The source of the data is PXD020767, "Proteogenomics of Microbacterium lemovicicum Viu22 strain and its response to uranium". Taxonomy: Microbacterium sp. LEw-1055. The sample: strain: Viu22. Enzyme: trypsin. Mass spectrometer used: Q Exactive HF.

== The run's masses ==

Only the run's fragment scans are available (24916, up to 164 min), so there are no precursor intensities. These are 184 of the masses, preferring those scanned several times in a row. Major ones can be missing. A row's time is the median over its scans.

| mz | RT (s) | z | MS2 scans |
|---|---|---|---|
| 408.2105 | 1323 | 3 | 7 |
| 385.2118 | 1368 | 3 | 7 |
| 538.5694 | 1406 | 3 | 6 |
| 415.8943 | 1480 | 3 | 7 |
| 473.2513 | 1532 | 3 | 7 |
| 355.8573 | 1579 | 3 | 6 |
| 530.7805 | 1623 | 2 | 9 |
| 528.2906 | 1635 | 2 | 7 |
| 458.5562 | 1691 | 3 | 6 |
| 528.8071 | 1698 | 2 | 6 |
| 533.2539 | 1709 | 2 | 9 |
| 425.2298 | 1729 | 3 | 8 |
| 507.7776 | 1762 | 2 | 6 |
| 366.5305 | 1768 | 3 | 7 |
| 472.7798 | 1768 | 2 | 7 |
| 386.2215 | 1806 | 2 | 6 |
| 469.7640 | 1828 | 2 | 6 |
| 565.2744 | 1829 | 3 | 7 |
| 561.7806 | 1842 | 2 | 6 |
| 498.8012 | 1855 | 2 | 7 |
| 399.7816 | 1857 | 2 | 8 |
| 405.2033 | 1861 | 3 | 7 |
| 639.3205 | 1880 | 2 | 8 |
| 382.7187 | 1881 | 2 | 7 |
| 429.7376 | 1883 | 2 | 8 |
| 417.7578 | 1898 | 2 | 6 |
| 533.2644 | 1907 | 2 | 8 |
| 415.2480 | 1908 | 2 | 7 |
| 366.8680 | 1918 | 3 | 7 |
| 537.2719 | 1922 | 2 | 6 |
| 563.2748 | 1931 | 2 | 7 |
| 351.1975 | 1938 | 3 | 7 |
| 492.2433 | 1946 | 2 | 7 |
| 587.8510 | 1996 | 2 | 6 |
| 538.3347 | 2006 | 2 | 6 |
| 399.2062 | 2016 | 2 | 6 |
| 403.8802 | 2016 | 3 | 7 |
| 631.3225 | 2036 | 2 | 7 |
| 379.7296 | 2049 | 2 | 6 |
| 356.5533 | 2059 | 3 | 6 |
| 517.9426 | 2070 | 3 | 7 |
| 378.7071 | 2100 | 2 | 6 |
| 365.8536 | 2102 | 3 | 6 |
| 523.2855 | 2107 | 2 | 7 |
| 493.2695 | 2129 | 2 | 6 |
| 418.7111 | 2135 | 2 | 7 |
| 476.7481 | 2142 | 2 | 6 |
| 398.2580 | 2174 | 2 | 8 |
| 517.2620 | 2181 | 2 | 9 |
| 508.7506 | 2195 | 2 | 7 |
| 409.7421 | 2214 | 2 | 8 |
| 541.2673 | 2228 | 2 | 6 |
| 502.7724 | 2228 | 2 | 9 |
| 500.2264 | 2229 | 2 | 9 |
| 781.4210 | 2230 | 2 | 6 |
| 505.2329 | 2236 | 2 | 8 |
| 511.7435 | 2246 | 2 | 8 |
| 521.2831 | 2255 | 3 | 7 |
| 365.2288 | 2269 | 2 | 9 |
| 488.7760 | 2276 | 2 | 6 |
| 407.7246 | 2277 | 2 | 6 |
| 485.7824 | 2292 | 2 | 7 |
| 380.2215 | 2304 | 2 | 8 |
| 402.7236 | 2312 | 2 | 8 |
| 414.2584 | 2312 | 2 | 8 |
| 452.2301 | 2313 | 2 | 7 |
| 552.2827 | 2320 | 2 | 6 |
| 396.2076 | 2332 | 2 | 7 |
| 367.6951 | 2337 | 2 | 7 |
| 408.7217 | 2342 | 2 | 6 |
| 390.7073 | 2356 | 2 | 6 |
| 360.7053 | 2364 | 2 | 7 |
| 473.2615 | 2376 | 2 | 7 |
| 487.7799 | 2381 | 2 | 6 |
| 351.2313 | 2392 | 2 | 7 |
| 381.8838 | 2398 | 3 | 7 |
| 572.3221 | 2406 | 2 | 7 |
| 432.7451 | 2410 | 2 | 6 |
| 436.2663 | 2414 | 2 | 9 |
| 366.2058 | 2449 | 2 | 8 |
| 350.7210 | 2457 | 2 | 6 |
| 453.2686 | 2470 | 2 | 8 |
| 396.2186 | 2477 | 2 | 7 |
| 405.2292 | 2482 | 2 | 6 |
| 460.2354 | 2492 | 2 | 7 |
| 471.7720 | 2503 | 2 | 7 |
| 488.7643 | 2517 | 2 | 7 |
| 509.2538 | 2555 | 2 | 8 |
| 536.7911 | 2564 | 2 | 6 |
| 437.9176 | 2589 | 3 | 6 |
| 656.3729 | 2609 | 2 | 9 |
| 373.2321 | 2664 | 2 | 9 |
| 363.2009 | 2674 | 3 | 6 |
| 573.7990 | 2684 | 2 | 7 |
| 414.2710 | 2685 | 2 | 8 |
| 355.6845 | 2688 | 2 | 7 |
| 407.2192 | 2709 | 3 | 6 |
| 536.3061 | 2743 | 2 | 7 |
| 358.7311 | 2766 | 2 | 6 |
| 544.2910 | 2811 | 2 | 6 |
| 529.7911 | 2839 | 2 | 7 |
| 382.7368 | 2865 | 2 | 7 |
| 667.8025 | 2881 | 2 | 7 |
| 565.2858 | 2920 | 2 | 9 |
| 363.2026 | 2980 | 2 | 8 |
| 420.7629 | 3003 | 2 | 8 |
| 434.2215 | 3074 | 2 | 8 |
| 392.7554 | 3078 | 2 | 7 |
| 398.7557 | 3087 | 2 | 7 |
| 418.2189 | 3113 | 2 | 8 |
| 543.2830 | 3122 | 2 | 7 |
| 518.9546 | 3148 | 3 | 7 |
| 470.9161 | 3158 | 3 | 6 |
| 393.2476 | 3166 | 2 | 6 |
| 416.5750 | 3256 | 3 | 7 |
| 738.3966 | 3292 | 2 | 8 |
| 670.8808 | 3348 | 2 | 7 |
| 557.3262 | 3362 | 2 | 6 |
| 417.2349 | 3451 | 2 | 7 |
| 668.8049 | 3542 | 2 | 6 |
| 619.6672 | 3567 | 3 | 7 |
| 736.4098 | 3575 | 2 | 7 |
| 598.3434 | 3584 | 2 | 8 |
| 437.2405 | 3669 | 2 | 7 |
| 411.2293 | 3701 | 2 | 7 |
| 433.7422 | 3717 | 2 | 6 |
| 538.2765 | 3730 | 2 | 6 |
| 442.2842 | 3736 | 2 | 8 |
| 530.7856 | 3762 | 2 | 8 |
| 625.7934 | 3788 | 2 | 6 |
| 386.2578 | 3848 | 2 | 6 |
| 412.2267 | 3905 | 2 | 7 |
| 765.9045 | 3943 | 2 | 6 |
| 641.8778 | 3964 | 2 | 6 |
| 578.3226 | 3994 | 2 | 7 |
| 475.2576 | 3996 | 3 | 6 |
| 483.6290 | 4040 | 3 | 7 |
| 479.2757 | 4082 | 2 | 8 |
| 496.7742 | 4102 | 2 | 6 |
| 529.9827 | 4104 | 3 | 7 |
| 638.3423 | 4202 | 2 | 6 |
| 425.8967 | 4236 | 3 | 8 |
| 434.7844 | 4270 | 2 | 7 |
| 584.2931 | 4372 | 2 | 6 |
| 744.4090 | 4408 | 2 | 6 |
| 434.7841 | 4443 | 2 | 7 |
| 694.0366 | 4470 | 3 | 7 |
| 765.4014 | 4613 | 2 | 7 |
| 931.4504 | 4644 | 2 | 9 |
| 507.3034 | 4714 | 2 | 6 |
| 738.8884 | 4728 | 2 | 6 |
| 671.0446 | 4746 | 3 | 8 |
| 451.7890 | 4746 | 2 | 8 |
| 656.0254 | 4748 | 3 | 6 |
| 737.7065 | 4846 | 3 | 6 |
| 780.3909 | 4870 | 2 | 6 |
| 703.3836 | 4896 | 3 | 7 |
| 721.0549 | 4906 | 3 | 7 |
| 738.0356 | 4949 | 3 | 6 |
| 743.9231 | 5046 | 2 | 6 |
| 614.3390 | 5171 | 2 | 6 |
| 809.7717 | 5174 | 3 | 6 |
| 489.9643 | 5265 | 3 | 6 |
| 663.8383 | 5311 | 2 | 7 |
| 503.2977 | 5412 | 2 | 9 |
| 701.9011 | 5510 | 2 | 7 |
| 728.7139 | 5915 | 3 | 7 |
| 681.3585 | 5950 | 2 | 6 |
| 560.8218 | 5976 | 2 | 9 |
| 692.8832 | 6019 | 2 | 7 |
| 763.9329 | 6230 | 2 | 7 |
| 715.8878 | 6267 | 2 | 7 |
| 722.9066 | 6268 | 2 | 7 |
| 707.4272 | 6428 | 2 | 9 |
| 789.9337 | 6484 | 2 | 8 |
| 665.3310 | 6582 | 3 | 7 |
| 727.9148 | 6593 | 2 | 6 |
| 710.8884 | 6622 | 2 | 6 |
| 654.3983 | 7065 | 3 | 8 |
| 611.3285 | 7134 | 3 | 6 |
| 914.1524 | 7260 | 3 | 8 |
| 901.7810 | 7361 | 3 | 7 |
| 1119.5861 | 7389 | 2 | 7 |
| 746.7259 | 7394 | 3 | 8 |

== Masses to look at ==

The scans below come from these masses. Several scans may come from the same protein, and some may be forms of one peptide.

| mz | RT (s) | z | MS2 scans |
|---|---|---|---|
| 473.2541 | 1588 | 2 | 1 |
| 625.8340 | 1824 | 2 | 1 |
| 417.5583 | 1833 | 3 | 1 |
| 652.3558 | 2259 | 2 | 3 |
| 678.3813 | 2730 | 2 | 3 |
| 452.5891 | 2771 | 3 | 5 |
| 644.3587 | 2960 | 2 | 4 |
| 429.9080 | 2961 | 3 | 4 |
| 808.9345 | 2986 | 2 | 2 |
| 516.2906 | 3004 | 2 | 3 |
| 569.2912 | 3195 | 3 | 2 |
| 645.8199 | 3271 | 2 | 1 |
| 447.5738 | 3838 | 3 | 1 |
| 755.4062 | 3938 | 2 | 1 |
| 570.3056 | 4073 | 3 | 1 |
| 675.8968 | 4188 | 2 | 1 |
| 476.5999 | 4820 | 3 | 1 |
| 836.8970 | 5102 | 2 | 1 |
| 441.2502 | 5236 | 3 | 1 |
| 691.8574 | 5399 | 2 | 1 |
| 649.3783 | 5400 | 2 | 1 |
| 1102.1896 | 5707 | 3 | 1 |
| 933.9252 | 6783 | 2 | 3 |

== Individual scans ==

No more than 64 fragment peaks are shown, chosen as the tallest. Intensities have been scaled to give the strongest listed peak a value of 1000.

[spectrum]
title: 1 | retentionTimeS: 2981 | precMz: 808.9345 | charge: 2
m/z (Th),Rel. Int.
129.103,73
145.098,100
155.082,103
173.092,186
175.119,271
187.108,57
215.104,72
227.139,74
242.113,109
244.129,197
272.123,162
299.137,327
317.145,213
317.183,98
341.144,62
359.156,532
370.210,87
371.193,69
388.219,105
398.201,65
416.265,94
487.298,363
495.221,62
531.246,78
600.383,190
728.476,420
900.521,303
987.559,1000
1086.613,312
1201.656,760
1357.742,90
Marked peaks: 175.119 [y1+]; 416.265 [y3+]; 487.298 [y4+]; 600.383 [y5+]; 728.476 [y6+]; 900.521 [y8+]; 987.559 [y9+]; 1201.656 [y11+]; 1357.742 [y13+]; 173.092 [b2+]; 317.145 [b4+]; 531.246 [b6+]; 155.082 [b2-H2O+]; 242.113 [b3-H2O+]; 299.137 [b4-H2O+]; 398.201 [b5-H2O+]; 145.098 [a2+]; 187.108 [int VS]; 215.104 [int VD]; 244.129 [int DK]; 272.123 [int GVD]; 359.156 [int SGVD]; 371.193 [int GVDV]
Likeliest peptide: ATSGVDVSGDKIALQR - 99%

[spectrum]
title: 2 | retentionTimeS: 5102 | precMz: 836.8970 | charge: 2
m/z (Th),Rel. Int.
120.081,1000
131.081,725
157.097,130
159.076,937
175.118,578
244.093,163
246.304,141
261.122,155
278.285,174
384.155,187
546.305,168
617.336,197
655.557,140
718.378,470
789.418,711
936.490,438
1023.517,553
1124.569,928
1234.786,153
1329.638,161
Marked peaks: 175.118 [y1+]; 546.305 [y6+]; 617.336 [y7+]; 718.378 [y8+]; 789.418 [y9+]; 936.490 [y10+]; 1023.517 [y11+]; 1124.569 [y12+]; 159.076 [b2+]; 384.155 [b5-H2O+]; 131.081 [a2+]; 244.093 [int ADG]; 120.081 [imm. F]
Likeliest peptide: SAADGFTSFATAAAGATR - 99%

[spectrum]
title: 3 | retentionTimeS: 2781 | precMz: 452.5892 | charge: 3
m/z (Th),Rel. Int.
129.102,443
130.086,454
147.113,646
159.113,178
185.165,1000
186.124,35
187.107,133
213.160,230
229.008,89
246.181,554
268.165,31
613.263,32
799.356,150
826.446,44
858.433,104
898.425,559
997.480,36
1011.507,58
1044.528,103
Marked peaks: 147.113 [y1+]; 246.181 [y2+]; 858.433 [y7+]; 1044.528 [y9+]; 213.160 [b2+]; 129.102 [y1-H2O+]; 130.086 [y1-NH3+]; 185.165 [a2+]; 159.113 [int VS-CO]; 187.107 [int VS]
Likeliest peptide: VIVSVPREDDVK - 90%

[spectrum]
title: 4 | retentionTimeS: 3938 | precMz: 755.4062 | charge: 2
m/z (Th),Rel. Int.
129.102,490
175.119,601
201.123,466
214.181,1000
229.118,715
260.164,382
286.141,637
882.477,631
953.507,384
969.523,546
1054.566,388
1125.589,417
Marked peaks: 175.119 [y1+]; 882.477 [y8+]; 953.507 [y9+]; 1054.566 [y10+]; 1125.589 [y11+]; 229.118 [b2+]; 286.141 [b3+]; 201.123 [a2+]
Likeliest peptide: DLGVATATVHADLAR - 99%

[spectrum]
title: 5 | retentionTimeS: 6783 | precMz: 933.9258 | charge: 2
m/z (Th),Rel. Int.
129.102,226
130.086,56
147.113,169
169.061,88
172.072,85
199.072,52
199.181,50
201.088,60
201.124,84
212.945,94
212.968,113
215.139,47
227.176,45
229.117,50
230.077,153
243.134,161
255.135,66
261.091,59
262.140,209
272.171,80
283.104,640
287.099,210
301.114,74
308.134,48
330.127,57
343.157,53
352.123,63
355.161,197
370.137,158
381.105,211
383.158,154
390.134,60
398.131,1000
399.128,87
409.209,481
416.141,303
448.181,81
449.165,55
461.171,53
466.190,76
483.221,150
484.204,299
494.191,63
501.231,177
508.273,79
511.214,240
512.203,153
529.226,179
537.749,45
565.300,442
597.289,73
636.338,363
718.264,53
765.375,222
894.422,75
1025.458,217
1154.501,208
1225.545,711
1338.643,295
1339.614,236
Marked peaks: 147.113 [y1+]; 262.140 [y2+]; 409.209 [y3+]; 508.273 [y4+]; 565.300 [y5+]; 636.338 [y6+]; 765.375 [y7+]; 894.422 [y8+]; 1025.458 [y9+]; 1154.501 [y10+]; 1225.545 [y11+]; 1338.643 [y12+]; 301.114 [b3+]; 416.141 [b4+]; 529.226 [b5+]; 129.102 [y1-H2O+]; 130.086 [y1-NH3+]; 169.061 [b2-H2O+]; 283.104 [b3-H2O+]; 398.131 [b4-H2O+]; 511.214 [b5-H2O+]; 512.203 [b5-NH3+]; 501.231 [a5+]; 172.072 [int GN]; 199.181 [int LI-CO]; 201.088 [int AE]; 201.124 [int DL-CO]; 227.176 [int LI]; 229.117 [int DL]; 230.077 [int ND]; 261.091 [int EM]; 287.099 [int GND]; 390.134 [int EME]; 461.171 [int AEME]
Likeliest peptide: EGNDLIAEMEEAGVFDK - 99%

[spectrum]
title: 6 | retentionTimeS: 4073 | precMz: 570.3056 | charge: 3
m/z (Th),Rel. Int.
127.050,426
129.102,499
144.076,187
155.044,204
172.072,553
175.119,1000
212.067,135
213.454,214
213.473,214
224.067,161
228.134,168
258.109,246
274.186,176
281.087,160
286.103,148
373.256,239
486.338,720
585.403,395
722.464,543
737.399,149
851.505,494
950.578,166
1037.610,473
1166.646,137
Marked peaks: 175.119 [y1+]; 274.186 [y2+]; 373.256 [y3+]; 486.338 [y4+]; 585.403 [y5+]; 722.464 [y6+]; 851.505 [y7+]; 950.578 [y8+]; 1037.610 [y9+]; 1166.646 [y10+]; 172.072 [b2+]; 155.044 [b2-NH3+]; 144.076 [a2+]; 228.134 [int VQ]; 258.109 [int QE]
Likeliest peptide: NGSGVQESVEHVLVVR - 99%

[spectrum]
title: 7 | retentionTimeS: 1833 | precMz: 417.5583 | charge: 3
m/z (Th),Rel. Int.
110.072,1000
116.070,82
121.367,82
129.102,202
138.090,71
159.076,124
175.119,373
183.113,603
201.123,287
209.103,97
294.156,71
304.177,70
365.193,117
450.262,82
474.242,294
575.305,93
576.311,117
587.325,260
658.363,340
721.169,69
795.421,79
Marked peaks: 175.119 [y1+]; 474.242 [y6+]; 587.325 [y7+]; 658.363 [y8+]; 795.421 [y9+]; 201.123 [a2+]; 209.103 [int HA]; 294.156 [int GVH]; 365.193 [int AGVH]; 110.072 [imm. H]
Likeliest peptide: EVAGVHALGGGGAR - 90%

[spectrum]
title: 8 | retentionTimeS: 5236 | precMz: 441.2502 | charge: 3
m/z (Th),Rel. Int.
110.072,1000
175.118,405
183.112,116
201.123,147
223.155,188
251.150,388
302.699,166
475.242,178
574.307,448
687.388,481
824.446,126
Marked peaks: 175.118 [y1+]; 475.242 [y4+]; 574.307 [y5+]; 687.388 [y6+]; 824.446 [y7+]; 201.123 [a2+]; 223.155 [int LH-CO]; 251.150 [int LH]; 110.072 [imm. H]
Likeliest peptide: LDGVLHLVGGWR - 90%

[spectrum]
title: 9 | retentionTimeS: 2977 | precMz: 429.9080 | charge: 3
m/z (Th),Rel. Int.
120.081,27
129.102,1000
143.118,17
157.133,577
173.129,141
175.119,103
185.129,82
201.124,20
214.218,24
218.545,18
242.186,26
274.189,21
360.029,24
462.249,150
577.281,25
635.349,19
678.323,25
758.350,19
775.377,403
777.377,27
Marked peaks: 175.119 [y1+]; 274.189 [y2+]; 462.249 [y4+]; 577.281 [y5+]; 678.323 [y6+]; 775.377 [y7+]; 185.129 [b2+]; 758.350 [y7-NH3+]; 157.133 [a2+]; 173.129 [int IS-CO]; 201.124 [int IS]; 242.186 [int LK]
Likeliest peptide: AISLKPTDGMVR - 99%

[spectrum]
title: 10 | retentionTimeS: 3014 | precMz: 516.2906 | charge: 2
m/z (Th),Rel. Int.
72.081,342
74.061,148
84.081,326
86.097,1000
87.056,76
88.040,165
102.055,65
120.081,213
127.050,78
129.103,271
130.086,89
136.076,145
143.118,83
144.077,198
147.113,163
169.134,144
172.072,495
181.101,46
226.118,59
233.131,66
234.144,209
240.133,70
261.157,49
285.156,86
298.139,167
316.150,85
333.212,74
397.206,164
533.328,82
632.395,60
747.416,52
Marked peaks: 147.113 [y1+]; 234.144 [y2+]; 333.212 [y3+]; 533.328 [y5+]; 632.395 [y6+]; 747.416 [y7+]; 172.072 [b2+]; 285.156 [b3+]; 129.103 [y1-H2O+]; 130.086 [y1-NH3+]; 87.056 [a1+]; 144.077 [a2+]; 298.139 [int DVT-H2O]; 316.150 [int DVT]; 72.081 [imm. V]; 74.061 [imm. T]; 84.081 [imm. K-NH3]; 86.097 [imm. L/I]; 88.040 [imm. D]
Likeliest peptide: NGIDVTVVSK - 99%

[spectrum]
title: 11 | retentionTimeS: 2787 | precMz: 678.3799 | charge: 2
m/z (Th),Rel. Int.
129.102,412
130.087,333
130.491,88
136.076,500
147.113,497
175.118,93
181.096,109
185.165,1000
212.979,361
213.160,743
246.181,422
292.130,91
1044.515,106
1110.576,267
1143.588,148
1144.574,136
The same neutral mass as scan 3, at another charge and at about the same time. The peaks in common include that scan's b2+, y1+ and y2+.
Marked peaks: 147.113 [y1+]; 246.181 [y2+]; 1143.588 [y10+]; 213.160 [b2+]; 1110.576 [b10+]; 129.102 [y1-H2O+]; 130.087 [y1-NH3+]; 185.165 [a2+]
Likeliest peptide: VIVSVPREDDVK - 90%

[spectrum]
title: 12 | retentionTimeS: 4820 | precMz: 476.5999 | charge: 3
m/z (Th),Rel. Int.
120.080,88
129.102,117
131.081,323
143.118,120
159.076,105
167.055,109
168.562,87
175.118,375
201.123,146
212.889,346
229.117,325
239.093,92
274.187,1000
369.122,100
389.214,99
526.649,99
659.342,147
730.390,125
Marked peaks: 175.118 [y1+]; 274.187 [y2+]; 389.214 [y3+]; 659.342 [y6+]; 730.390 [y7+]; 159.076 [b2+]; 131.081 [a2+]; 201.123 [int VE-CO]; 229.117 [int VE]
Likeliest peptide: SAVEVLVANGVDVR - 90%

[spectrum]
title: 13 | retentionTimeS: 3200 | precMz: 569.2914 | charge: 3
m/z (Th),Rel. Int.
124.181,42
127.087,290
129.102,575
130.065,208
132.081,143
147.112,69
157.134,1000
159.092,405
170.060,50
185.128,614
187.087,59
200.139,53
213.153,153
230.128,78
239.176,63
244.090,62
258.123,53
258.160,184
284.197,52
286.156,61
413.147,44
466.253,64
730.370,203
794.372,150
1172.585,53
Marked peaks: 147.112 [y1+]; 794.372 [y8+]; 185.128 [b2+]; 284.197 [b3+]; 129.102 [y1-H2O+]; 200.139 [y2-H2O+]; 730.370 [y8-CH4SO+]; 1172.585 [y13-CH4SO+]; 157.134 [a2+]; 230.128 [int WA-CO]; 258.123 [int WA]; 258.160 [int VW-CO]; 286.156 [int VW]; 159.092 [imm. W]
Likeliest peptide: ALVWAGDAKGDVTM[Oxidation]GAK - 90%

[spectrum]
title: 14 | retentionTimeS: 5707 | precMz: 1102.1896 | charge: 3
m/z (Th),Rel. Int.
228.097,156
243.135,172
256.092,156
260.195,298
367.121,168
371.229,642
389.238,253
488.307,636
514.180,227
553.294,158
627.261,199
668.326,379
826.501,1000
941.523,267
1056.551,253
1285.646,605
Marked peaks: 260.195 [y2+]; 389.238 [y3+]; 488.307 [y4+]; 826.501 [y7+]; 941.523 [y8+]; 1056.551 [y9+]; 1285.646 [y11+]; 243.135 [b2+]; 371.229 [y3-H2O+]; 627.261 [b6-H2O+]; 553.294 [int PVLNE]; 668.326 [int PVLNED]
Likeliest peptide: IEEDGTPVLNEDYASSAEVTQDDPQIVEIK - 90%

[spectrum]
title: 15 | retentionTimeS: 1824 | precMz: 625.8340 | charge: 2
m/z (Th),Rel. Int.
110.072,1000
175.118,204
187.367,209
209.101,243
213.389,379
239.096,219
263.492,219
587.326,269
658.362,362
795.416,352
The same neutral mass as scan 7, at another charge and at about the same time. The peaks in common include that scan's y1+, y7+, y8+ and y9+.
Marked peaks: 175.118 [y1+]; 587.326 [y7+]; 658.362 [y8+]; 795.416 [y9+]; 209.101 [int HA]; 110.072 [imm. H]
Likeliest peptide: EVAGVHALGGGGAR - 90%

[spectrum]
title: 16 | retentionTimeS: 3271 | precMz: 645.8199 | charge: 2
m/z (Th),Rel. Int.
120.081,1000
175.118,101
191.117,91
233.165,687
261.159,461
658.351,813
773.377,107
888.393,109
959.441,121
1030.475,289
Marked peaks: 175.118 [y1+]; 658.351 [y6+]; 773.377 [y7+]; 959.441 [y9+]; 1030.475 [y10+]; 261.159 [b2+]; 233.165 [a2+]; 120.081 [imm. F]
Likeliest peptide: IFAADDPAEVSR - 85%; LFAADDPAEVSR - 10%

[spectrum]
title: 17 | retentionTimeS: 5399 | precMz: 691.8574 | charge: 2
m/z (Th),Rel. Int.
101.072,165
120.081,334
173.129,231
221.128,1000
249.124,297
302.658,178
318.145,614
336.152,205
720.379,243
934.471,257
Marked peaks: 720.379 [y6+]; 934.471 [y8+]; 249.124 [b2+]; 336.152 [b3+]; 318.145 [b3-H2O+]; 221.128 [a2+]; 101.072 [imm. Q]; 120.081 [imm. F]
Likeliest peptide: TFSIVDAAFQQR - 90%

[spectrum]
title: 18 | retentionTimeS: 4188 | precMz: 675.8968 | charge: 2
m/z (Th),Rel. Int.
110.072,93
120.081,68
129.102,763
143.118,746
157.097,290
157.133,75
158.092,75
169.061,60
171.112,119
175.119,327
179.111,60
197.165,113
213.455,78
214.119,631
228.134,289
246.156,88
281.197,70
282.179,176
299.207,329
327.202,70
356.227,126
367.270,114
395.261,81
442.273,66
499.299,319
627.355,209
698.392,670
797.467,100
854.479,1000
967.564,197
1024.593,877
Marked peaks: 175.119 [y1+]; 246.156 [y2+]; 442.273 [y4+]; 499.299 [y5+]; 627.355 [y6+]; 698.392 [y7+]; 797.467 [y8+]; 854.479 [y9+]; 967.564 [y10+]; 1024.593 [y11+]; 157.097 [b2+]; 214.119 [b3+]; 327.202 [b4+]; 158.092 [y1-NH3+]; 129.102 [a2+]; 299.207 [a4+]; 143.118 [int GI-CO]; 171.112 [int GI]; 228.134 [int GIG]
Likeliest peptide: GVGIGLGVAQGPVAR - 99%

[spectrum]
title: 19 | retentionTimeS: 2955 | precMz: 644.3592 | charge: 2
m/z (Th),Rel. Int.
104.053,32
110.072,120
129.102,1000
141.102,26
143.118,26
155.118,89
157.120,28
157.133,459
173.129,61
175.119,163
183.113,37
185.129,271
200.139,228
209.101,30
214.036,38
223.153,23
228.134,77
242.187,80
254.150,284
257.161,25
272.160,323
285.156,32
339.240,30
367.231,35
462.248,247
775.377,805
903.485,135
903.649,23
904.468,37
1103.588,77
The same neutral mass as scan 9, at another charge and at about the same time. Recurring here: that scan's b2+, y1+, y4+ and y7+.
Marked peaks: 175.119 [y1+]; 462.248 [y4+]; 775.377 [y7+]; 1103.588 [y10+]; 185.129 [b2+]; 272.160 [b3+]; 257.161 [y2-NH3+]; 254.150 [b3-H2O+]; 367.231 [b4-H2O+]; 157.133 [a2+]; 242.187 [int LK]; 339.240 [int LKP]; 104.053 [imm. M]
Likeliest peptide: AISLKPTDGMVR - 99%

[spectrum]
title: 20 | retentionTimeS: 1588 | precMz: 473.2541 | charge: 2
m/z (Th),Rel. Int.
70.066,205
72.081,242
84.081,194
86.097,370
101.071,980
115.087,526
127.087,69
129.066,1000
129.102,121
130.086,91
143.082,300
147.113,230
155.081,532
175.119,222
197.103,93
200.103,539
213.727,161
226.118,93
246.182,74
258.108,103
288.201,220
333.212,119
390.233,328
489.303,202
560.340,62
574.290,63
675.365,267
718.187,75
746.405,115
Marked peaks: 147.113 [y1+]; 246.182 [y2+]; 333.212 [y3+]; 390.233 [y4+]; 489.303 [y5+]; 560.340 [y6+]; 675.365 [y7+]; 746.405 [y8+]; 129.066 [b2+]; 200.103 [b3+]; 129.102 [y1-H2O+]; 130.086 [y1-NH3+]; 101.071 [a2+]; 115.087 [int AA-CO]; 143.082 [int AA]; 258.108 [int AAD]; 72.081 [imm. V]; 84.081 [imm. K-NH3]
Likeliest peptide: GAAADAVGSVK - 99%

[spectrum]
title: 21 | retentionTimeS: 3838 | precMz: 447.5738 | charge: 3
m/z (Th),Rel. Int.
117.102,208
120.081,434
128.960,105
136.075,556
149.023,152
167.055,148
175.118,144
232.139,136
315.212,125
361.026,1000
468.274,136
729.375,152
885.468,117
Marked peaks: 175.118 [y1+]; 232.139 [y2+]; 468.274 [y4+]; 729.375 [y6+]; 885.468 [y8+]; 120.081 [imm. F]
Likeliest peptide: VQLDGVFNHVGR - 90%

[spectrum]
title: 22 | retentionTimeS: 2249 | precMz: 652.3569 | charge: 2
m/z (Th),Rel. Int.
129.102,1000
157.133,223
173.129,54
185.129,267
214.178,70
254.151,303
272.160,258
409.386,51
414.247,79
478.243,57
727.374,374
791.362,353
Compared with scan 19, this peptide measures about 16.00 Da heavier. Shared peaks include that scan's b2+ and b3+. Moved by the same mass: scan 19's y4+ to 478.243, y7+ to 791.362.
Marked peaks: 478.243 [y4+]; 791.362 [y7+]; 185.129 [b2+]; 272.160 [b3+]; 414.247 [y4-CH4SO+]; 727.374 [y7-CH4SO+]; 254.151 [b3-H2O+]; 157.133 [a2+]
Likeliest peptide: AISLKPTDGM[Oxidation]VR - 90%

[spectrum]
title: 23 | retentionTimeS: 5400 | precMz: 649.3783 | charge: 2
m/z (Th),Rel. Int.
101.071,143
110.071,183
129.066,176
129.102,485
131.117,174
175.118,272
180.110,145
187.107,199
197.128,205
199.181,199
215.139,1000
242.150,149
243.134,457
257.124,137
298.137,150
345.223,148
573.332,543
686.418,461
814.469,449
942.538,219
Marked peaks: 175.118 [y1+]; 345.223 [y3+]; 573.332 [y5+]; 686.418 [y6+]; 814.469 [y7+]; 942.538 [y8+]; 243.134 [b2+]; 215.139 [a2+]; 242.150 [int LQ]; 257.124 [int QQ]; 101.071 [imm. Q]
Likeliest peptide: EILQQIVEVAR - 99%

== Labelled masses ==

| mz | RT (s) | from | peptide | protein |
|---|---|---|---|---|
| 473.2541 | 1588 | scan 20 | GAAADAVGSVK | - |
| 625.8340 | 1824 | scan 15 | EVAGVHALGGGGAR | - |
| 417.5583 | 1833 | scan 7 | EVAGVHALGGGGAR | - |
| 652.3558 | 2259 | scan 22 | AISLKPTDGM[Oxidation]VR | - |
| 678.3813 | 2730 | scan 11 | VIVSVPREDDVK | - |
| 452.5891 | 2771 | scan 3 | VIVSVPREDDVK | - |
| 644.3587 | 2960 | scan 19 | AISLKPTDGMVR | - |
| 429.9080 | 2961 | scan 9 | AISLKPTDGMVR | - |
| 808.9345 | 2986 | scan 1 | ATSGVDVSGDKIALQR | - |
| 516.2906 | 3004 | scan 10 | NGIDVTVVSK | - |
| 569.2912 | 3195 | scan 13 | ALVWAGDAKGDVTM[Oxidation]GAK | - |
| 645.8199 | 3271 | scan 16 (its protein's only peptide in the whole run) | IFAADDPAEVSR | DNA-directed RNA polymerase subunit beta (A0A147EXI2) (rests on one peptide) |
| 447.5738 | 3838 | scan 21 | VQLDGVFNHVGR | - |
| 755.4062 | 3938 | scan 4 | DLGVATATVHADLAR | - |
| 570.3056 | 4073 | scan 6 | NGSGVQESVEHVLVVR | - |
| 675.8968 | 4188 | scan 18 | GVGIGLGVAQGPVAR | - |
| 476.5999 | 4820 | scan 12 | SAVEVLVANGVDVR | - |
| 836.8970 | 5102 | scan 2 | SAADGFTSFATAAAGATR | - |
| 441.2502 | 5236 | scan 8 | LDGVLHLVGGWR | - |
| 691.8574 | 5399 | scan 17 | TFSIVDAAFQQR | - |
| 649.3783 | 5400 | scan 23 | EILQQIVEVAR | - |
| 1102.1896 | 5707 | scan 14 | IEEDGTPVLNEDYASSAEVTQDDPQIVEIK | - |
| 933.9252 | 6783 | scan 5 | EGNDLIAEMEEAGVFDK | - |